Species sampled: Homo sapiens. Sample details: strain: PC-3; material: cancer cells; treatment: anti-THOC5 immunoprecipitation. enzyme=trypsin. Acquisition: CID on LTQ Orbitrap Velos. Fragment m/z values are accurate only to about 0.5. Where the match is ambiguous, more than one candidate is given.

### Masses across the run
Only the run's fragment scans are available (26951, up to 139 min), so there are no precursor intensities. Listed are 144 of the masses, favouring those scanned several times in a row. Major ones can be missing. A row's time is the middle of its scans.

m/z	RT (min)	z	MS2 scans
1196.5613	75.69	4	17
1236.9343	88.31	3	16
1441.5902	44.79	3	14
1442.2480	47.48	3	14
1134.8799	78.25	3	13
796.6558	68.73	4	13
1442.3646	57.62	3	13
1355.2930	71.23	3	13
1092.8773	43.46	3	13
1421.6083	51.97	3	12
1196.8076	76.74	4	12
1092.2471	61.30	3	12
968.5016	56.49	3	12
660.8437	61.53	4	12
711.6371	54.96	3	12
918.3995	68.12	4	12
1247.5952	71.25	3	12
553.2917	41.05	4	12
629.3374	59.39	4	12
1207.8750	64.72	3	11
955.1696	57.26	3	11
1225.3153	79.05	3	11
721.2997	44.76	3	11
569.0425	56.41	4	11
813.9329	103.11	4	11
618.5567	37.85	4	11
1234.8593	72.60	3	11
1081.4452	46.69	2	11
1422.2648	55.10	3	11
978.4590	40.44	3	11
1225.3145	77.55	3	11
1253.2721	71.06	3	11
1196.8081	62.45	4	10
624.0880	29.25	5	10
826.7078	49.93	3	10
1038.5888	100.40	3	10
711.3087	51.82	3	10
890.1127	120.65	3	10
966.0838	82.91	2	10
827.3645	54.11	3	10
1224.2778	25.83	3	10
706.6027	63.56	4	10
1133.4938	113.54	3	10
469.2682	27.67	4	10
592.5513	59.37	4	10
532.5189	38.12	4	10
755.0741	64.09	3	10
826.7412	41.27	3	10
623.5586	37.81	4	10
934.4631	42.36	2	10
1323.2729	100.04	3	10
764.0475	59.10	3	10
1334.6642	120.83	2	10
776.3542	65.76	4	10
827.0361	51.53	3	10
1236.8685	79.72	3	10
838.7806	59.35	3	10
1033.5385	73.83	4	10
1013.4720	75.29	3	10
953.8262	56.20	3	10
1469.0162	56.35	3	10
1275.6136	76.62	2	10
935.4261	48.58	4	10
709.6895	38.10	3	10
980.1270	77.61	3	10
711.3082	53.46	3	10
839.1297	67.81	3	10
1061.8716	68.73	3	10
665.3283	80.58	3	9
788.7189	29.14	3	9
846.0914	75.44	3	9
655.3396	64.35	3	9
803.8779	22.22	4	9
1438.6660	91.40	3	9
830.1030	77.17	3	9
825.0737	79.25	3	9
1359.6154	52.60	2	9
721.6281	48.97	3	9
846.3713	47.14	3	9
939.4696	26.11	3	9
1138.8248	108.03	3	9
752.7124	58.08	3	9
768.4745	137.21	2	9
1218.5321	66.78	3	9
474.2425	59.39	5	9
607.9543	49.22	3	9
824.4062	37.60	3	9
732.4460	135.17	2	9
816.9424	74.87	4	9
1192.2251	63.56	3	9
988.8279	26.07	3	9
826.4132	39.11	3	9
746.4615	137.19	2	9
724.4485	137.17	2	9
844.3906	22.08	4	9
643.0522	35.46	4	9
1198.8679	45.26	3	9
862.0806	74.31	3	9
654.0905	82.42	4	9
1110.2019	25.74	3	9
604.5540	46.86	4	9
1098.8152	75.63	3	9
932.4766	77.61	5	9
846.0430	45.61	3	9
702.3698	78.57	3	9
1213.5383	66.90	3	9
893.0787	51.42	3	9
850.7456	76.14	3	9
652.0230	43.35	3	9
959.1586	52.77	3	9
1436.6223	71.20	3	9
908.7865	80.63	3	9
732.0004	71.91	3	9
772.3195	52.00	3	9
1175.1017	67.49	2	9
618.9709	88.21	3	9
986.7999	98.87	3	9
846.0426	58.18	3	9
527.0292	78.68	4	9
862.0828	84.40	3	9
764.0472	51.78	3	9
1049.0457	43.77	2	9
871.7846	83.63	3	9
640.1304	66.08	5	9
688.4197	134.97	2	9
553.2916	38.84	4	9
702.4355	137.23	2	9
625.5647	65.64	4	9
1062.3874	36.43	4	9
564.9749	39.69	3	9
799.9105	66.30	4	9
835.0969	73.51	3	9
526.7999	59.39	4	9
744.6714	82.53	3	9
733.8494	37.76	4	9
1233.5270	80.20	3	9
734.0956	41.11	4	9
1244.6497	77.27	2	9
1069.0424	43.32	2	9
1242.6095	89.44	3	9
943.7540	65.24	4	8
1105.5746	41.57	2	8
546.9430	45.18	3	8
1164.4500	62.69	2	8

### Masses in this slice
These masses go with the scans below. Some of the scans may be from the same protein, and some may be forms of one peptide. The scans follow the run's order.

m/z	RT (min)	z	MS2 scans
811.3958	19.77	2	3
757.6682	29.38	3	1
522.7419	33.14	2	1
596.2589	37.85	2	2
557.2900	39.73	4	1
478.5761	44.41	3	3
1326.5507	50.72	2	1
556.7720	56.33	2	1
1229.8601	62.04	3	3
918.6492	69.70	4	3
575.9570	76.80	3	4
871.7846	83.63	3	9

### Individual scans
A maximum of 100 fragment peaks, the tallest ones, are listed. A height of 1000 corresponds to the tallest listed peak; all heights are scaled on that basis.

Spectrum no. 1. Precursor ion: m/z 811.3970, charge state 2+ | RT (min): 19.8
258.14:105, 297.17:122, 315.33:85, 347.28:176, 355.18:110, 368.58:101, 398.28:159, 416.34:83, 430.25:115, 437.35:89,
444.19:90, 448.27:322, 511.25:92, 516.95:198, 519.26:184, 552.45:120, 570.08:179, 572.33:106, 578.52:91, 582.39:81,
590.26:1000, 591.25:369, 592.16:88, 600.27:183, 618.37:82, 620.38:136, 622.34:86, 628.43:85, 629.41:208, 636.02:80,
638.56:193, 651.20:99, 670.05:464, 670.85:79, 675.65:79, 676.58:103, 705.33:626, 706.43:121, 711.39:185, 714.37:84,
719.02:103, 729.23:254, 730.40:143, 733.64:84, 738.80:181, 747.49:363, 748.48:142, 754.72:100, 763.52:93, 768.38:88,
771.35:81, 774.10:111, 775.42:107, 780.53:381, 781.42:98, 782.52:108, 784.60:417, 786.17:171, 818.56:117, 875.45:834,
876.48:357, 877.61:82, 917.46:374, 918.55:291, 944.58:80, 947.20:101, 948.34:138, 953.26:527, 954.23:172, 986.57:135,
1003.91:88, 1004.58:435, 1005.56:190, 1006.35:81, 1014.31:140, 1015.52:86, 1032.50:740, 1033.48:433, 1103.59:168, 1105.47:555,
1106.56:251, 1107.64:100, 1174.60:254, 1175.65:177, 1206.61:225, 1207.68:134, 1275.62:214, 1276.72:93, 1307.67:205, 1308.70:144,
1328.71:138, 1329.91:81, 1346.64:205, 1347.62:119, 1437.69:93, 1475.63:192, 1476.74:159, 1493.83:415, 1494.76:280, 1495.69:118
Match: none found

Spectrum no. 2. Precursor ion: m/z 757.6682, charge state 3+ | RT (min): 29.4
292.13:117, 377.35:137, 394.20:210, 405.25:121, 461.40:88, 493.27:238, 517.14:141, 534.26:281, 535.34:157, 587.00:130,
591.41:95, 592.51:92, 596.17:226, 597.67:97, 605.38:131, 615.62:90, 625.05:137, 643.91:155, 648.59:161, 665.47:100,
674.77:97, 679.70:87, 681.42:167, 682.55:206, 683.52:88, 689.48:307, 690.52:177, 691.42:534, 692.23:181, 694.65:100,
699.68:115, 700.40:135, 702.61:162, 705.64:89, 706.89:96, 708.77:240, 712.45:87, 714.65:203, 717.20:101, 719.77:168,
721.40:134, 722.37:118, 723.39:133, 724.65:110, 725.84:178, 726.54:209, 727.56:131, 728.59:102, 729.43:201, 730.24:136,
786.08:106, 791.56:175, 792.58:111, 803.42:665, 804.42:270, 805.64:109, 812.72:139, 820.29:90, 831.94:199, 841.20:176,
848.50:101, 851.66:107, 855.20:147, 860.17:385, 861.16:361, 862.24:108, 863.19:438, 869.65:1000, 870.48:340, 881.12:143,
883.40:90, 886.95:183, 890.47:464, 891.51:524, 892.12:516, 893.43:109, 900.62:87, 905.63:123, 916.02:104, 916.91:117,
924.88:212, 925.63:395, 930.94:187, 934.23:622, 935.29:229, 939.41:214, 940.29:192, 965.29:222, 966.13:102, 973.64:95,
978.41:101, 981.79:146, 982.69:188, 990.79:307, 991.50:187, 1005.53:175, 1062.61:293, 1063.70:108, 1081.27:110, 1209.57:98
Match: AGYLEGGKDSCQGDSGGPVVCSGK [fairly confident]
Source protein: Serine protease 1 (PRSS1, P00760, Bos taurus), a common contaminant
Matched peaks: 292.13 (b3), 394.20 (y4), 405.25 (b4), 493.27 (y5), 534.26 (b5), 605.38 (b12^2), 689.48 (y7), 690.52 (y7 13C), 729.43 (y8-NH3), 803.42 (y9), 804.42 (y9 13C), 869.65 (y19^2), 890.47 (y10), 891.51 (b9), 934.23 (y20^2), 939.41 (b20^2), 978.41 (b10), 990.79 (y21^2 or b21^2), 1005.53 (y11), 1062.61 (y12), 1063.70 (y12 13C), 1209.57 (b12)

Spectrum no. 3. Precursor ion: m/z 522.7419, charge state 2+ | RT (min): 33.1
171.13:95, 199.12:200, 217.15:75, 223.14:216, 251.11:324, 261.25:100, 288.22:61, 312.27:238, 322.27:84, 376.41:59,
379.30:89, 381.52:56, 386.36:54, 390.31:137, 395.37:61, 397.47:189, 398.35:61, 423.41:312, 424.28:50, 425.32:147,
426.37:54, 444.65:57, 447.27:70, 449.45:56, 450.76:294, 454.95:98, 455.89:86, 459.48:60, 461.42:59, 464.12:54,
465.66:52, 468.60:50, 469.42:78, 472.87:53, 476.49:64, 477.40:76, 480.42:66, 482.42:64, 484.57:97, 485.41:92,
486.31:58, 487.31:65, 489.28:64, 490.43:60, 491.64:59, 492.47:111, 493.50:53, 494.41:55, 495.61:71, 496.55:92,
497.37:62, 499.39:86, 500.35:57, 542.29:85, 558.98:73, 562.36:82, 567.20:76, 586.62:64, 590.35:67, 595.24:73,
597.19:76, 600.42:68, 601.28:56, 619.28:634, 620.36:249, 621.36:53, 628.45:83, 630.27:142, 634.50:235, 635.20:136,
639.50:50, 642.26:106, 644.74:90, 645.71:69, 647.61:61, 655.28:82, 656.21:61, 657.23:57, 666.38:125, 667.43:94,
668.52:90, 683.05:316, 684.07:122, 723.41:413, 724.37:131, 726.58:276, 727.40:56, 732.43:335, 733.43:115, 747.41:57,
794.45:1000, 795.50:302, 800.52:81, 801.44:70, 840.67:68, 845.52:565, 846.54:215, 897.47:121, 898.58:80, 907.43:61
Match: FCAGYLEGGK [fairly confident]
Source protein: Serine protease 1 (PRSS1, P00760, Bos taurus), a common contaminant
Matched peaks: 223.14 (a2), 251.11 (b2), 261.25 (y3), 322.27 (b3), 379.30 (b4), 390.31 (y4), 542.29 (b5), 655.28 (b6), 666.38 (y6), 723.41 (y7), 724.37 (y7 13C), 794.45 (y8), 795.50 (y8 13C), 897.47 (y9), 898.58 (y9 13C)

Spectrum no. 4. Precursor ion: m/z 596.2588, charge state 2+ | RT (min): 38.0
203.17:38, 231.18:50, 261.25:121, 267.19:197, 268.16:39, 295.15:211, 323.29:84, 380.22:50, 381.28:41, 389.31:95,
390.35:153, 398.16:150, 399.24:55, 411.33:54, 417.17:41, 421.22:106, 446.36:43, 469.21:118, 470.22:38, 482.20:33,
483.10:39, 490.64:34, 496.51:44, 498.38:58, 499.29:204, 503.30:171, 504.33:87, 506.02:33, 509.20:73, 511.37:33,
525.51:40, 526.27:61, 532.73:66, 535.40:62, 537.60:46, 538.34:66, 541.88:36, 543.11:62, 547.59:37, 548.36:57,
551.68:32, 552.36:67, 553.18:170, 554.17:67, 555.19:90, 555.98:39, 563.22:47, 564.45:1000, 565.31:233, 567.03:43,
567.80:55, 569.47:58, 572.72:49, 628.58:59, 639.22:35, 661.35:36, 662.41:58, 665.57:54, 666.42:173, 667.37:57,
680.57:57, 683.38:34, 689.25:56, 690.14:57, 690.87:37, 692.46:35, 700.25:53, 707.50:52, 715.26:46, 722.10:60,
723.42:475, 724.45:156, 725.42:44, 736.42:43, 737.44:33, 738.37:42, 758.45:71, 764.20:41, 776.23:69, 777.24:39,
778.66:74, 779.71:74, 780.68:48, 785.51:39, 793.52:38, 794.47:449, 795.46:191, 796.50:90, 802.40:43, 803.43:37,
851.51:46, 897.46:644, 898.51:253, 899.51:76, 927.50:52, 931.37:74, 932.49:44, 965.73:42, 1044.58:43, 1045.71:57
Against scan 3, this peptide measures about 147.03 Da heavier. Shared peaks include that scan's y3, y4, y6, y7, y8 and y9. Moved by the same mass: scan 3's b2 to 398.16 (b3 here), b3 to 469.21 (b4 here), b4 to 526.27 (b5 here), b5 to 689.25 (b6 here), b6 to 802.40 (b7 here).
Match: M[+15.9949]FCAGYLEGGK [fairly confident]
Source protein: Serine protease 1 (PRSS1, P00760, Bos taurus), a common contaminant
Matched peaks: 261.25 (y3), 267.19 (a2), 295.15 (b2), 380.22 (b3-H2O), 390.35 (y4), 398.16 (b3), 399.24 (b3 13C), 469.21 (b4), 470.22 (b4 13C), 503.30 (y5), 526.27 (b5), 666.42 (y6), 667.37 (y6 13C), 689.25 (b6), 723.42 (y7), 724.45 (y7 13C), 794.47 (y8), 795.46 (y8 13C), 802.40 (b7), 897.46 (y9), 898.51 (y9 13C), 931.37 (b8), 932.49 (b8 13C), 1044.58 (y10)

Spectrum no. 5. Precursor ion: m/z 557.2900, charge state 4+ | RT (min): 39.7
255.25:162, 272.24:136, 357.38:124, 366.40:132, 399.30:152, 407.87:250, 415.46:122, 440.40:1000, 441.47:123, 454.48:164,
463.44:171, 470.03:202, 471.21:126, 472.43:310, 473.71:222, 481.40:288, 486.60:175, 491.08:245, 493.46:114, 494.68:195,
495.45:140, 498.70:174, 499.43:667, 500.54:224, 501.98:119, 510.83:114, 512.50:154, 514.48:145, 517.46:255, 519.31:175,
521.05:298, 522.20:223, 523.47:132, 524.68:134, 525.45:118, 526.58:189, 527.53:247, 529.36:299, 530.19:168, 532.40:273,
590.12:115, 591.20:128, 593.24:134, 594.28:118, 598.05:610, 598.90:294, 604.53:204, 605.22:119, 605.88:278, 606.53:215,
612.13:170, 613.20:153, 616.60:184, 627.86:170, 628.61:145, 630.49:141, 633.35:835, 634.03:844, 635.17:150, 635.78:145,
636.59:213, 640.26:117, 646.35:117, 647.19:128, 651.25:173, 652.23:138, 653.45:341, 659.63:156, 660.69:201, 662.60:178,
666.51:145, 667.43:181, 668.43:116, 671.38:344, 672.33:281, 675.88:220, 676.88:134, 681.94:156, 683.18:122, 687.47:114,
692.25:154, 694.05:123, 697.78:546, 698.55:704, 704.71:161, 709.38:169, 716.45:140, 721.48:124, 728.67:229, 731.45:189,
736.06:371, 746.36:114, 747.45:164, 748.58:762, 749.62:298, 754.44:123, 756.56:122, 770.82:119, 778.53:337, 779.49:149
Match: EFLDILVVFM[+15.9949]KGSPEDKSR [fairly confident]
Source protein: Dual oxidase 2 (DUOX2, Q9NRD8)
Matched peaks: 499.43 (y13^3), 634.03 (y5), 635.17 (y5 13C), 731.45 (y6 or b6), 748.58 (y13^2 or b13^2)

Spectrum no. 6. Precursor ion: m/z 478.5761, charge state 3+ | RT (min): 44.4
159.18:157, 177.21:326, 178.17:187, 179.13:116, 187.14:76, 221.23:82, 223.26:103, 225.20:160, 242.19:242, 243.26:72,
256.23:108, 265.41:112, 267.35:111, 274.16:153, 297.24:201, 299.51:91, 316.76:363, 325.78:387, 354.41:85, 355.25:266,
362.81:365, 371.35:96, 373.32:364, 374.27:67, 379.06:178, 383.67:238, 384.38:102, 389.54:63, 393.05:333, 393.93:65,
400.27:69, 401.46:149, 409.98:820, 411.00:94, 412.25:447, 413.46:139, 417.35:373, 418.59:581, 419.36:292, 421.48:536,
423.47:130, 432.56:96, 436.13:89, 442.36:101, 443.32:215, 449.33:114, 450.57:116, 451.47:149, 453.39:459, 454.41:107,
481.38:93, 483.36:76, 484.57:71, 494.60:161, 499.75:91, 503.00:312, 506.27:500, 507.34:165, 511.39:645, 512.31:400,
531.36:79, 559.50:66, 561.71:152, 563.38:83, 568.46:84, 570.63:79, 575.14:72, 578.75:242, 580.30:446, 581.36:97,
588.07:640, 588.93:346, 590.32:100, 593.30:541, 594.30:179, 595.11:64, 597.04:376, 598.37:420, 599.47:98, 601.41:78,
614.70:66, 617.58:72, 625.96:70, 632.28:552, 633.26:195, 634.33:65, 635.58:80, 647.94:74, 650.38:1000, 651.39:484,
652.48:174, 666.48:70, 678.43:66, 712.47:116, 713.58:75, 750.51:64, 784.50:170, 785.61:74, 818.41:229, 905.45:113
Match: LQGIVSWGSGCAQK [fairly confident]
Source protein: Serine protease 1 (PRSS1, P00760, Bos taurus), a common contaminant
Matched peaks: 159.18 (immonium W), 225.20 (b2-NH3 or y4^2), 242.19 (b2), 297.24 (y6^2), 325.78 (y7^2), 393.05 (b7^2), 412.25 (b4), 418.59 (y8^2), 421.48 (b8^2), 449.33 (y4), 483.36 (a5), 506.27 (y5), 507.34 (y5 13C), 511.39 (b5), 568.46 (y11^2), 580.30 (b12^2), 593.30 (y6), 594.30 (y6 13C), 597.04 (y12^2), 598.37 (b6), 599.47 (b6 13C), 650.38 (y7), 651.39 (y7 13C), 784.50 (b7), 785.61 (b7 13C)

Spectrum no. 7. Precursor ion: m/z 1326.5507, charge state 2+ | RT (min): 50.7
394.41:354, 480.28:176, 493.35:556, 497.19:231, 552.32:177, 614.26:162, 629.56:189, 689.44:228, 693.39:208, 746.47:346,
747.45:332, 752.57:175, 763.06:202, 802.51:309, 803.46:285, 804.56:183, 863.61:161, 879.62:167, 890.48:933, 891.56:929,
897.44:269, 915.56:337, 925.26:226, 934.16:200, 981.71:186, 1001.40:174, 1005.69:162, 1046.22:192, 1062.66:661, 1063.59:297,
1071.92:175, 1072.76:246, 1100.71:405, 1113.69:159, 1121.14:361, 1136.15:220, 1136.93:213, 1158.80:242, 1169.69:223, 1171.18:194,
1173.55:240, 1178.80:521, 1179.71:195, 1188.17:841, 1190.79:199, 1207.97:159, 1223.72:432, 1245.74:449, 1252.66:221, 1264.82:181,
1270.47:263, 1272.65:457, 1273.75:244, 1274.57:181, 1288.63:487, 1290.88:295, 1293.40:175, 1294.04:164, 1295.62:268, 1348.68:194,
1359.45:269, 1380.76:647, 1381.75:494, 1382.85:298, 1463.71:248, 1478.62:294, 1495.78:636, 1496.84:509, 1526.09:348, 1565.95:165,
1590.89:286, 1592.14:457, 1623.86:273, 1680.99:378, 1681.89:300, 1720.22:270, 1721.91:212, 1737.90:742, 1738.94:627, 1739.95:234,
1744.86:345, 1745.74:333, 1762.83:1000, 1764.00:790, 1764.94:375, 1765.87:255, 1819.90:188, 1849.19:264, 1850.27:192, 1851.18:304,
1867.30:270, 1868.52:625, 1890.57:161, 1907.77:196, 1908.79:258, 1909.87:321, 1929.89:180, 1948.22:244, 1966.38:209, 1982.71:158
Relative to scan 2, this peptide measures about 381.10 Da heavier. Recurring here: scan 2's y4, y5, y7, y10, y11, y12 and y20^2. Moved by the same mass: that scan's b5 to 915.56 (b8 here), b9 to 1272.65 (b12 here), b12 to 1590.89 (b15 here).
Match: MFCAGYLEGGKDSCQGDSGGPVVCSGK [fairly confident]
Source protein: Serine protease 1 (PRSS1, P00760, Bos taurus), a common contaminant
Matched peaks: 394.41 (y4), 493.35 (y5), 689.44 (y7), 746.47 (y8), 890.48 (y10), 897.44 (b8-H2O), 915.56 (b8), 934.16 (y20^2), 1005.69 (y11), 1062.66 (y12), 1063.59 (y12 13C), 1100.71 (y23^2), 1136.15 (y24^2), 1190.79 (y13), 1272.65 (b12), 1273.75 (b12 13C), 1380.76 (y15), 1381.75 (y15 13C), 1495.78 (y16), 1496.84 (y16 13C), 1590.89 (b15), 1623.86 (y17), 1680.99 (y18), 1681.89 (y18 13C), 1737.90 (y19), 1738.94 (y19 13C), 1744.86 (b17-H2O), 1745.74 (b17-H2O 13C), 1762.83 (b17), 1764.00 (b17 13C)

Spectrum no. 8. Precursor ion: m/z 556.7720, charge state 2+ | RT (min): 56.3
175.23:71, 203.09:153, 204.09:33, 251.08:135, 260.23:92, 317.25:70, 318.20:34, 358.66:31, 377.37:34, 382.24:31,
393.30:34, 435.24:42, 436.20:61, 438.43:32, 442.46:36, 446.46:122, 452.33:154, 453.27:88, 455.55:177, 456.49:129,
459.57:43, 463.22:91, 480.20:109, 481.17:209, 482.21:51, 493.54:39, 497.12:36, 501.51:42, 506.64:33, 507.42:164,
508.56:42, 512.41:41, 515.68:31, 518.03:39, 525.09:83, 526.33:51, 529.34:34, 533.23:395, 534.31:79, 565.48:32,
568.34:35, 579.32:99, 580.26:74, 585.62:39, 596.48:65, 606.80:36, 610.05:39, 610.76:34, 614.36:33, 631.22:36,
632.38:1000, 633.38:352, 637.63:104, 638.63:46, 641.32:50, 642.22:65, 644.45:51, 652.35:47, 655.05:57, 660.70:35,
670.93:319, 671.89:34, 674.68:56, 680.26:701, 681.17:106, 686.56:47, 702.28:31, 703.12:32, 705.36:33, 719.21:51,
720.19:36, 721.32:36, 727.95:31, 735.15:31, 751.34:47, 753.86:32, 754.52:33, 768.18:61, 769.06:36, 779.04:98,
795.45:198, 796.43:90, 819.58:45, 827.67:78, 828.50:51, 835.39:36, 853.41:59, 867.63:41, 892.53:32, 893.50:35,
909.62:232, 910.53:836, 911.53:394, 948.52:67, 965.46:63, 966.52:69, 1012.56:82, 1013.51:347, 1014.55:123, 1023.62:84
Match: VCN[+0.9840]YVSWIK [fairly confident]
Source protein: Serine protease 1 (PRSS1, P00760, Bos taurus), a common contaminant
Matched peaks: 203.09 (b2), 260.23 (y2), 463.22 (b4-H2O), 481.17 (b4), 482.21 (b4 13C), 507.42 (y8^2), 533.23 (y4), 534.31 (y4 13C), 580.26 (b5), 614.36 (y5-H2O), 632.38 (y5), 633.38 (y5 13C), 795.45 (y6), 796.43 (y6 13C), 835.39 (b7-H2O), 853.41 (b7), 892.53 (y7-H2O), 910.53 (y7), 911.53 (y7 13C), 948.52 (b8-H2O), 966.52 (b8), 1013.51 (y8), 1014.55 (y8 13C)

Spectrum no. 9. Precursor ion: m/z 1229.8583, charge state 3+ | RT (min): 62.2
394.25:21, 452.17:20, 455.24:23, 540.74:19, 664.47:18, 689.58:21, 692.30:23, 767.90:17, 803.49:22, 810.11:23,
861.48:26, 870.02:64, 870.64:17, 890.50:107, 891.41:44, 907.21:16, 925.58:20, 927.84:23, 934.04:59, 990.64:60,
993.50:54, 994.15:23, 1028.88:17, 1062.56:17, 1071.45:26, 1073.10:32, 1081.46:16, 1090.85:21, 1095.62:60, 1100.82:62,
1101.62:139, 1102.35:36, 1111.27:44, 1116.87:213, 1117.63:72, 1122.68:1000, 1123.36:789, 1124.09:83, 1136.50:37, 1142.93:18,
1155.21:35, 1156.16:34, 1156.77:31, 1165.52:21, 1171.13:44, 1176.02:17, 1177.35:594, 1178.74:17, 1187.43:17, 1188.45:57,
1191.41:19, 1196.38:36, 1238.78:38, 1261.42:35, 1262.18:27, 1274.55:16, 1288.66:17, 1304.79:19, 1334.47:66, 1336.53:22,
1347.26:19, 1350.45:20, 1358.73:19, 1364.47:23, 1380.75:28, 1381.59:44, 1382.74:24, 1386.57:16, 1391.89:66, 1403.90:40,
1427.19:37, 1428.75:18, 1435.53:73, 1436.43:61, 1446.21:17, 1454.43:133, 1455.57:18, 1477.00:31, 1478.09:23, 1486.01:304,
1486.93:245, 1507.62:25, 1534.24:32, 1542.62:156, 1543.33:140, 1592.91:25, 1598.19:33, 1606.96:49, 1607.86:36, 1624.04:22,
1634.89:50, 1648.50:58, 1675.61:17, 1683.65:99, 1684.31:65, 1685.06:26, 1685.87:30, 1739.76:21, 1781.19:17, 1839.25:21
Compared with scan 7, the neutral mass is about 1035.47 Da heavier. Shared peaks include that scan's y4, y10 and y24^2.
Match: SAYPGQITSNM[+15.9949]FCAGYLEGGKDSCQ[+0.9840]GDSGGPVVCSGK [fairly confident]
Source protein: Serine protease 1 (PRSS1, P00760, Bos taurus), a common contaminant
Matched peaks: 394.25 (y4), 803.49 (y9), 870.02 (y19^2), 890.50 (y10), 891.41 (y10 13C), 1116.87 (y34-H2O^3), 1122.68 (y34^3), 1136.50 (y24^2), 1177.35 (y35^3), 1381.59 (y15), 1382.74 (y15 13C), 1435.53 (y29^2), 1486.01 (y30^2), 1542.62 (y31^2), 1683.65 (y34^2)

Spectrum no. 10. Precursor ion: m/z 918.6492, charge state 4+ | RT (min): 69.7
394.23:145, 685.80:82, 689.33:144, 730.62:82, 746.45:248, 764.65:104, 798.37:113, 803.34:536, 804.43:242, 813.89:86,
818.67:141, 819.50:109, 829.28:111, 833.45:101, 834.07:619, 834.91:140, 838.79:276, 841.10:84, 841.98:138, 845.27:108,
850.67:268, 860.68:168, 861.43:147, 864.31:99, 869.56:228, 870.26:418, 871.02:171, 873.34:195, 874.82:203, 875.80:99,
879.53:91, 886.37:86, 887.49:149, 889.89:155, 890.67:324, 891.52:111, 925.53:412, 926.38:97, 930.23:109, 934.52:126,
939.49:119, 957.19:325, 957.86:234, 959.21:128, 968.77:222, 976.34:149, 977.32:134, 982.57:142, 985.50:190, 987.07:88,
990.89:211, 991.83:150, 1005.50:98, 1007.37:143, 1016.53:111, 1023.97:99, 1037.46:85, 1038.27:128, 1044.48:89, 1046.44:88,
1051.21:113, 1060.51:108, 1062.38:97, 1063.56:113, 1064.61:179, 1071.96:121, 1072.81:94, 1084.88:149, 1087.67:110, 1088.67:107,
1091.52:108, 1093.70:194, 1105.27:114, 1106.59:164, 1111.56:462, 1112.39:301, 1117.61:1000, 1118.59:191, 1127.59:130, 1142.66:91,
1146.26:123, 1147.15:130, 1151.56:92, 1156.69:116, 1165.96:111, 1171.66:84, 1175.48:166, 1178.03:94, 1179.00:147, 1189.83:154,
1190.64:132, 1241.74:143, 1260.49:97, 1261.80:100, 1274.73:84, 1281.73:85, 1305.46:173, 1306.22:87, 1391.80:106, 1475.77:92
Match: SAYPGQITSNMFCAGYLEGGKDSCQGDSGGPVVCSGK via the M+1 peak [leaning]
Source protein: Serine protease 1 (PRSS1, P00760, Bos taurus), a common contaminant, if the peptide is right
Matched peaks: 394.23 (y4), 689.33 (y7), 746.45 (y8), 803.34 (y9), 804.43 (y9 13C), 869.56 (y19^2), 887.49 (b9-H2O), 890.67 (y10), 891.52 (y10 13C), 1005.50 (y11), 1062.38 (y12), 1071.96 (y22^2), 1117.61 (y34^3), 1146.26 (b22^2), 1189.83 (b23^2)

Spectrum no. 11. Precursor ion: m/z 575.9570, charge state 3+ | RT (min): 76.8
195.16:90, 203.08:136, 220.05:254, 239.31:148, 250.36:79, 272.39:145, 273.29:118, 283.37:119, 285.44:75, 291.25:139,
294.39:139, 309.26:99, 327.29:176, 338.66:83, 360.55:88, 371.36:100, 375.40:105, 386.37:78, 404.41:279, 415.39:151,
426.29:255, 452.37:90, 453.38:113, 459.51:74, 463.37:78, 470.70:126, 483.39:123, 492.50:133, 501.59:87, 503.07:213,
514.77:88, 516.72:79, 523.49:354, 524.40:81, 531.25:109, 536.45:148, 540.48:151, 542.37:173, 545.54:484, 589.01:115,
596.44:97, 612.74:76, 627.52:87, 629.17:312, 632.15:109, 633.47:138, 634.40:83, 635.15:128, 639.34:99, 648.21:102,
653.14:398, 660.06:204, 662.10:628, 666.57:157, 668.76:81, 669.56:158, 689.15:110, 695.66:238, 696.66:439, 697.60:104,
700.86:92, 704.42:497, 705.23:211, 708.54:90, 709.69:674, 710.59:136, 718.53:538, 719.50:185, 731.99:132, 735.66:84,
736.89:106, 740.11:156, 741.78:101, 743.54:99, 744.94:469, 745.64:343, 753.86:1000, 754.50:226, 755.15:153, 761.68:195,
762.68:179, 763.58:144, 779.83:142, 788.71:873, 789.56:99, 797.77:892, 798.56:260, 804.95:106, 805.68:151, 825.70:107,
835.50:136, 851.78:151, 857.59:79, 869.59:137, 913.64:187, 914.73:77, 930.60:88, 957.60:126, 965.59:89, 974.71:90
Match: VCNYVSWIKQTIASN [fairly confident]
Source protein: Serine protease 1 (PRSS1, P00760, Bos taurus), a common contaminant
Matched peaks: 220.05 (y2), 291.25 (y3), 386.37 (y4-H2O), 404.41 (y4), 463.37 (b4-NH3), 483.39 (b8^2), 531.25 (y9^2), 633.47 (y6), 653.14 (b11-H2O^2), 662.10 (b11^2), 666.57 (b6), 709.69 (b12-H2O^2), 718.53 (b12^2), 761.68 (y7), 788.71 (b14-H2O^2), 797.77 (b14^2), 857.59 (y8-NH3), 965.59 (b8)

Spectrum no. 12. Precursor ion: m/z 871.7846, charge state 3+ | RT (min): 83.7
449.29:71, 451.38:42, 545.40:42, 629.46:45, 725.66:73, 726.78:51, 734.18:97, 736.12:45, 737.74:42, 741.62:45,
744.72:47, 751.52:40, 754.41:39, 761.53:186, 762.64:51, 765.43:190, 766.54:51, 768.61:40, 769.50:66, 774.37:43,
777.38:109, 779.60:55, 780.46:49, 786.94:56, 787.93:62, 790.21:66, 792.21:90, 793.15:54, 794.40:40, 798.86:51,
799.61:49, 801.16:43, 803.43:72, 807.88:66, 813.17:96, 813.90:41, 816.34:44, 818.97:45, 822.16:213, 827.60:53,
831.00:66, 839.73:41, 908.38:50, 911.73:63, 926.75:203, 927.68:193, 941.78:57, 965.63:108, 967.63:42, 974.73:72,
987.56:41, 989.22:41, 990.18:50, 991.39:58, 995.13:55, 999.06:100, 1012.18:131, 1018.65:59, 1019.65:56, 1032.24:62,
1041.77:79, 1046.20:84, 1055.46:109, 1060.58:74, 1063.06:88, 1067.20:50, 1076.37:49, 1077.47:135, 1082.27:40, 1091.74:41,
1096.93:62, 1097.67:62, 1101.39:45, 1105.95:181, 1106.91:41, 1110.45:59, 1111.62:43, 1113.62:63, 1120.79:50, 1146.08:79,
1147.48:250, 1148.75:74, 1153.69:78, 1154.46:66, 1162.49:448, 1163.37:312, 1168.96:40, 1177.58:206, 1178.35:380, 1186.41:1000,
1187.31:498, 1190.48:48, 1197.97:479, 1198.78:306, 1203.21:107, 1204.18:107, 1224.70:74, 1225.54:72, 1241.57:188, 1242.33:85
Against scan 11, the neutral mass is about 887.48 Da heavier. The peaks in common include scan 11's y7. Shifted by that mass, divided by the ion's charge: scan 11's b8^2 to 926.75 (b16^2 here), b11^2 to 1105.95 (b19^2 here), b12^2 to 1162.49 (b20^2 here).
Match: NKPGVYTKVCNYVSWIKQTIASN [fairly confident]
Source protein: Serine protease 1 (PRSS1, P00760, Bos taurus), a common contaminant
Matched peaks: 761.53 (y7), 762.64 (y7 13C), 777.38 (b14^2), 926.75 (b16^2), 987.56 (b9), 1046.20 (b18-H2O^2), 1055.46 (b18^2), 1060.58 (y9), 1105.95 (b19^2), 1147.48 (y10), 1162.49 (b20^2), 1186.41 (y21^2), 1197.97 (b21^2)

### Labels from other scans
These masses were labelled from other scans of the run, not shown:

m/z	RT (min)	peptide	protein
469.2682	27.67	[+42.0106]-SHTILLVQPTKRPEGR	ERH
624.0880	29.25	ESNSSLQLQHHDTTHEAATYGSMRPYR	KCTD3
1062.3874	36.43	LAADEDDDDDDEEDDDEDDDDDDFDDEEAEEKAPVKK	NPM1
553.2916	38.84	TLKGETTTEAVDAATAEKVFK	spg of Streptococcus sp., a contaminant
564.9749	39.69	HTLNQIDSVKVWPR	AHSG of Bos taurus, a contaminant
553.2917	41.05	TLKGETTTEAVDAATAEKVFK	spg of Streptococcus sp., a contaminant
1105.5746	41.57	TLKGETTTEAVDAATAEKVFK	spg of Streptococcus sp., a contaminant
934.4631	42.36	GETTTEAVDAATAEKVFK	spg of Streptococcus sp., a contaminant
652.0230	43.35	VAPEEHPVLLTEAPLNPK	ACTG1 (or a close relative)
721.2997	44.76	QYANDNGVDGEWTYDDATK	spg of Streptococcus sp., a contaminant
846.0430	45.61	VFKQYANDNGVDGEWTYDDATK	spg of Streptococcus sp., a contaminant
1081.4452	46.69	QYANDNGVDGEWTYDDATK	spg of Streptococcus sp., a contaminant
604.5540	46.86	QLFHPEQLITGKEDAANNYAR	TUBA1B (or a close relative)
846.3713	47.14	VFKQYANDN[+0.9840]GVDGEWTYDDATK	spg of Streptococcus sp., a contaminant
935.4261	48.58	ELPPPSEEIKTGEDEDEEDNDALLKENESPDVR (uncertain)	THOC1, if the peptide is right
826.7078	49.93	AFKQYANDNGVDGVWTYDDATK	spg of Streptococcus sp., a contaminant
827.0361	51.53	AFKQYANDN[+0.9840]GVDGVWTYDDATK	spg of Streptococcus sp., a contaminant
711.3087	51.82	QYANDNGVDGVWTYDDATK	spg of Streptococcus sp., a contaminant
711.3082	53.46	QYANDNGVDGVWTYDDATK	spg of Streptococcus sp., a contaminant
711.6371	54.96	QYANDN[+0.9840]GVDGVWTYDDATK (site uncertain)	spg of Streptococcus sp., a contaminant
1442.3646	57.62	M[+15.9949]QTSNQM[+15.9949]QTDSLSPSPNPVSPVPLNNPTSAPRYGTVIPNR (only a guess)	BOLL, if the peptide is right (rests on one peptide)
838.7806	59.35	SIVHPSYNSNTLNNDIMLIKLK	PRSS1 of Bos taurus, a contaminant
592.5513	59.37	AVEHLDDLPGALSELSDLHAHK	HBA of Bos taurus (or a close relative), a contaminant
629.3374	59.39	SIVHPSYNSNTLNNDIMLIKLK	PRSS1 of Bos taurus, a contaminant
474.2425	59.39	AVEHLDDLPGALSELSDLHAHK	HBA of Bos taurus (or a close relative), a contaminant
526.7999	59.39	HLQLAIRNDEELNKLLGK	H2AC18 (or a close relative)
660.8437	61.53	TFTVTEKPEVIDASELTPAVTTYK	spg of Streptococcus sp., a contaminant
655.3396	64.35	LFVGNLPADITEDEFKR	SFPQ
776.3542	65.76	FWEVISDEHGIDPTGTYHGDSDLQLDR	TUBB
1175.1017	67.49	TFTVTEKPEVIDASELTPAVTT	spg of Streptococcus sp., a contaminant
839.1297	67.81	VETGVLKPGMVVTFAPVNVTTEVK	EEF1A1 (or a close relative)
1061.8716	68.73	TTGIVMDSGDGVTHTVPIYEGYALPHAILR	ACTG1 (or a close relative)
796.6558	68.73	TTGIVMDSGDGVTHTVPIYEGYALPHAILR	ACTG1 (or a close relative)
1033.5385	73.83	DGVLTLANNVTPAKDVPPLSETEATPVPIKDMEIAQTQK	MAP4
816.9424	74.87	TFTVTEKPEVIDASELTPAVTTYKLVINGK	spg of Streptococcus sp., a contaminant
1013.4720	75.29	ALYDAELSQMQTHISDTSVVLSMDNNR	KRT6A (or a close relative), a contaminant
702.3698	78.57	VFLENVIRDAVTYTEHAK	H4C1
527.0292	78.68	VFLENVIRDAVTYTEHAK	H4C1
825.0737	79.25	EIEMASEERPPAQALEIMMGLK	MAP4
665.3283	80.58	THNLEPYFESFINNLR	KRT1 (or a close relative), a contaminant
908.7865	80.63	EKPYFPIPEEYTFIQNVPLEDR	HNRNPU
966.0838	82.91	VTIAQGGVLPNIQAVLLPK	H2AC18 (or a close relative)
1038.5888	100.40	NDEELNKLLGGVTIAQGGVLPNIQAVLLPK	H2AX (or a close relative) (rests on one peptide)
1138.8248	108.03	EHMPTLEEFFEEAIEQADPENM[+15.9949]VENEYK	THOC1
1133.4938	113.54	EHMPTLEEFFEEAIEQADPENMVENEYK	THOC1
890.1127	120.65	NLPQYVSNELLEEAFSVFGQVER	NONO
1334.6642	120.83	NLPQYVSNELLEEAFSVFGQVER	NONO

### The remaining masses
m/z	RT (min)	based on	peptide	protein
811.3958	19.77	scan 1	unknown	-
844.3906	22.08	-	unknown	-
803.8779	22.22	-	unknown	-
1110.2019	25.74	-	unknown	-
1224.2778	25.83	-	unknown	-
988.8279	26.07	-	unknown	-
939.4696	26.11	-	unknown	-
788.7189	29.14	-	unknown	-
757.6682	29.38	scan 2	AGYLEGGKDSCQGDSGGPVVCSGK	PRSS1 of Bos taurus, a contaminant
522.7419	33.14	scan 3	FCAGYLEGGK	PRSS1 of Bos taurus, a contaminant
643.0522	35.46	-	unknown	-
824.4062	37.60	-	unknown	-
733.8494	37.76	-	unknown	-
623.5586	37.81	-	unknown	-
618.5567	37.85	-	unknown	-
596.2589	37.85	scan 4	M[+15.9949]FCAGYLEGGK	PRSS1 of Bos taurus, a contaminant
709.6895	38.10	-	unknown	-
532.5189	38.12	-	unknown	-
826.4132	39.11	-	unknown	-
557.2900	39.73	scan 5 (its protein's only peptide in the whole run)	EFLDILVVFM[+15.9949]KGSPEDKSR	DUOX2 (rests on one peptide)
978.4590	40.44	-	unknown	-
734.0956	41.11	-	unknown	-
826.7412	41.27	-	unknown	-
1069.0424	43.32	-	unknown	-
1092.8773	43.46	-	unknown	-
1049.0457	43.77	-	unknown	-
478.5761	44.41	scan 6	LQGIVSWGSGCAQK	PRSS1 of Bos taurus, a contaminant
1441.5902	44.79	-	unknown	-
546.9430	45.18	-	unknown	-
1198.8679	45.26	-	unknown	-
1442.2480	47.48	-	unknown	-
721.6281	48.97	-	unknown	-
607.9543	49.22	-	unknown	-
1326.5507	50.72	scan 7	MFCAGYLEGGKDSCQGDSGGPVVCSGK	PRSS1 of Bos taurus, a contaminant
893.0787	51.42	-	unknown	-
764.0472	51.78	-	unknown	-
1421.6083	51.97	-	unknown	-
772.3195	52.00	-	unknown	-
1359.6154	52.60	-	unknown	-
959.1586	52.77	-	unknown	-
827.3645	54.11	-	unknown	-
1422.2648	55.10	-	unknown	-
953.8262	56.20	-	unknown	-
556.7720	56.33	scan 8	VCN[+0.9840]YVSWIK	PRSS1 of Bos taurus, a contaminant
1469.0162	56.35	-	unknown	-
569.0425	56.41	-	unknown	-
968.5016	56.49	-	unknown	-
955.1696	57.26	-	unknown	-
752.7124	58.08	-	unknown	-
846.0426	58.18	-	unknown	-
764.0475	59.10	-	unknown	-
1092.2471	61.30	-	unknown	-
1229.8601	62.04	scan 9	SAYPGQITSNM[+15.9949]FCAGYLEGGKDSCQ[+0.9840]GDSGGPVVCSGK	PRSS1 of Bos taurus, a contaminant
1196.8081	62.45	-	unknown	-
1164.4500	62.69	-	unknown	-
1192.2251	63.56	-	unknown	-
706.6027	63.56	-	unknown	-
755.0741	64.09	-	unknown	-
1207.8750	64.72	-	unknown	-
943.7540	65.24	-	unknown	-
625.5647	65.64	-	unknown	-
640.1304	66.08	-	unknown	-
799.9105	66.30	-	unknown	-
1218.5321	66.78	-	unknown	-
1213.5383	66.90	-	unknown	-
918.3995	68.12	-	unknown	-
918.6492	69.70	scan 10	SAYPGQITSNMFCAGYLEGGKDSCQGDSGGPVVCSGK via the M+1 peak (uncertain)	PRSS1 of Bos taurus, a contaminant, if the peptide is right
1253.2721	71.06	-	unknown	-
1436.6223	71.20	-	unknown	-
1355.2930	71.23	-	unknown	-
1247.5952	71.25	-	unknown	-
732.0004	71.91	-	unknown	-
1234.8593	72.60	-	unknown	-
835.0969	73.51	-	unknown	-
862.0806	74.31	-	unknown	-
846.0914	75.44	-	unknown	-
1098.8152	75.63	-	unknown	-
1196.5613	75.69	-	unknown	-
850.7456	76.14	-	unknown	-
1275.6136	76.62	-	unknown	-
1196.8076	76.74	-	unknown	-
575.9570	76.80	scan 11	VCNYVSWIKQTIASN	PRSS1 of Bos taurus, a contaminant
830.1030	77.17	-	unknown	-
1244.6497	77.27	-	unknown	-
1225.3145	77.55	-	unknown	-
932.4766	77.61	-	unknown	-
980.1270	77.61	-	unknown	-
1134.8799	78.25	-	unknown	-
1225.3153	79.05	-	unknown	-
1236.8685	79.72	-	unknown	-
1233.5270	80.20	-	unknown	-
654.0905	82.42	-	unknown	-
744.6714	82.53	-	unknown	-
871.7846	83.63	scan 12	NKPGVYTKVCNYVSWIKQTIASN	PRSS1 of Bos taurus, a contaminant
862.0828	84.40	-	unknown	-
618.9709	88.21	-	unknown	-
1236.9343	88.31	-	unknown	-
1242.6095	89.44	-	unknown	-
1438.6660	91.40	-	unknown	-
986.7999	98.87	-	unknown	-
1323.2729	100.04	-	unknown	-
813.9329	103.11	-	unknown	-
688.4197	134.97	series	probably an ethoxylated polymer, in a series 44.026 Da apart in neutral mass	-
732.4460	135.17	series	probably an ethoxylated polymer, in a series 44.026 Da apart in neutral mass	-
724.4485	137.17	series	probably an ethoxylated polymer, in a series 44.026 Da apart in neutral mass	-
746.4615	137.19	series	probably an ethoxylated polymer, in a series 44.026 Da apart in neutral mass	-
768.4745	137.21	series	probably an ethoxylated polymer, in a series 44.026 Da apart in neutral mass	-
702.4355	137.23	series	probably an ethoxylated polymer, in a series 44.026 Da apart in neutral mass	-

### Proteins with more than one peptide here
- Scans 2, 3, 4, 6, 7, 8, 9, 11 and 12: 9 peptides of Serine protease 1 (PRSS1, P00760, Bos taurus), a common contaminant. These scans cover residues 173-246 of its 246 residues. Scan 10 may belong here too.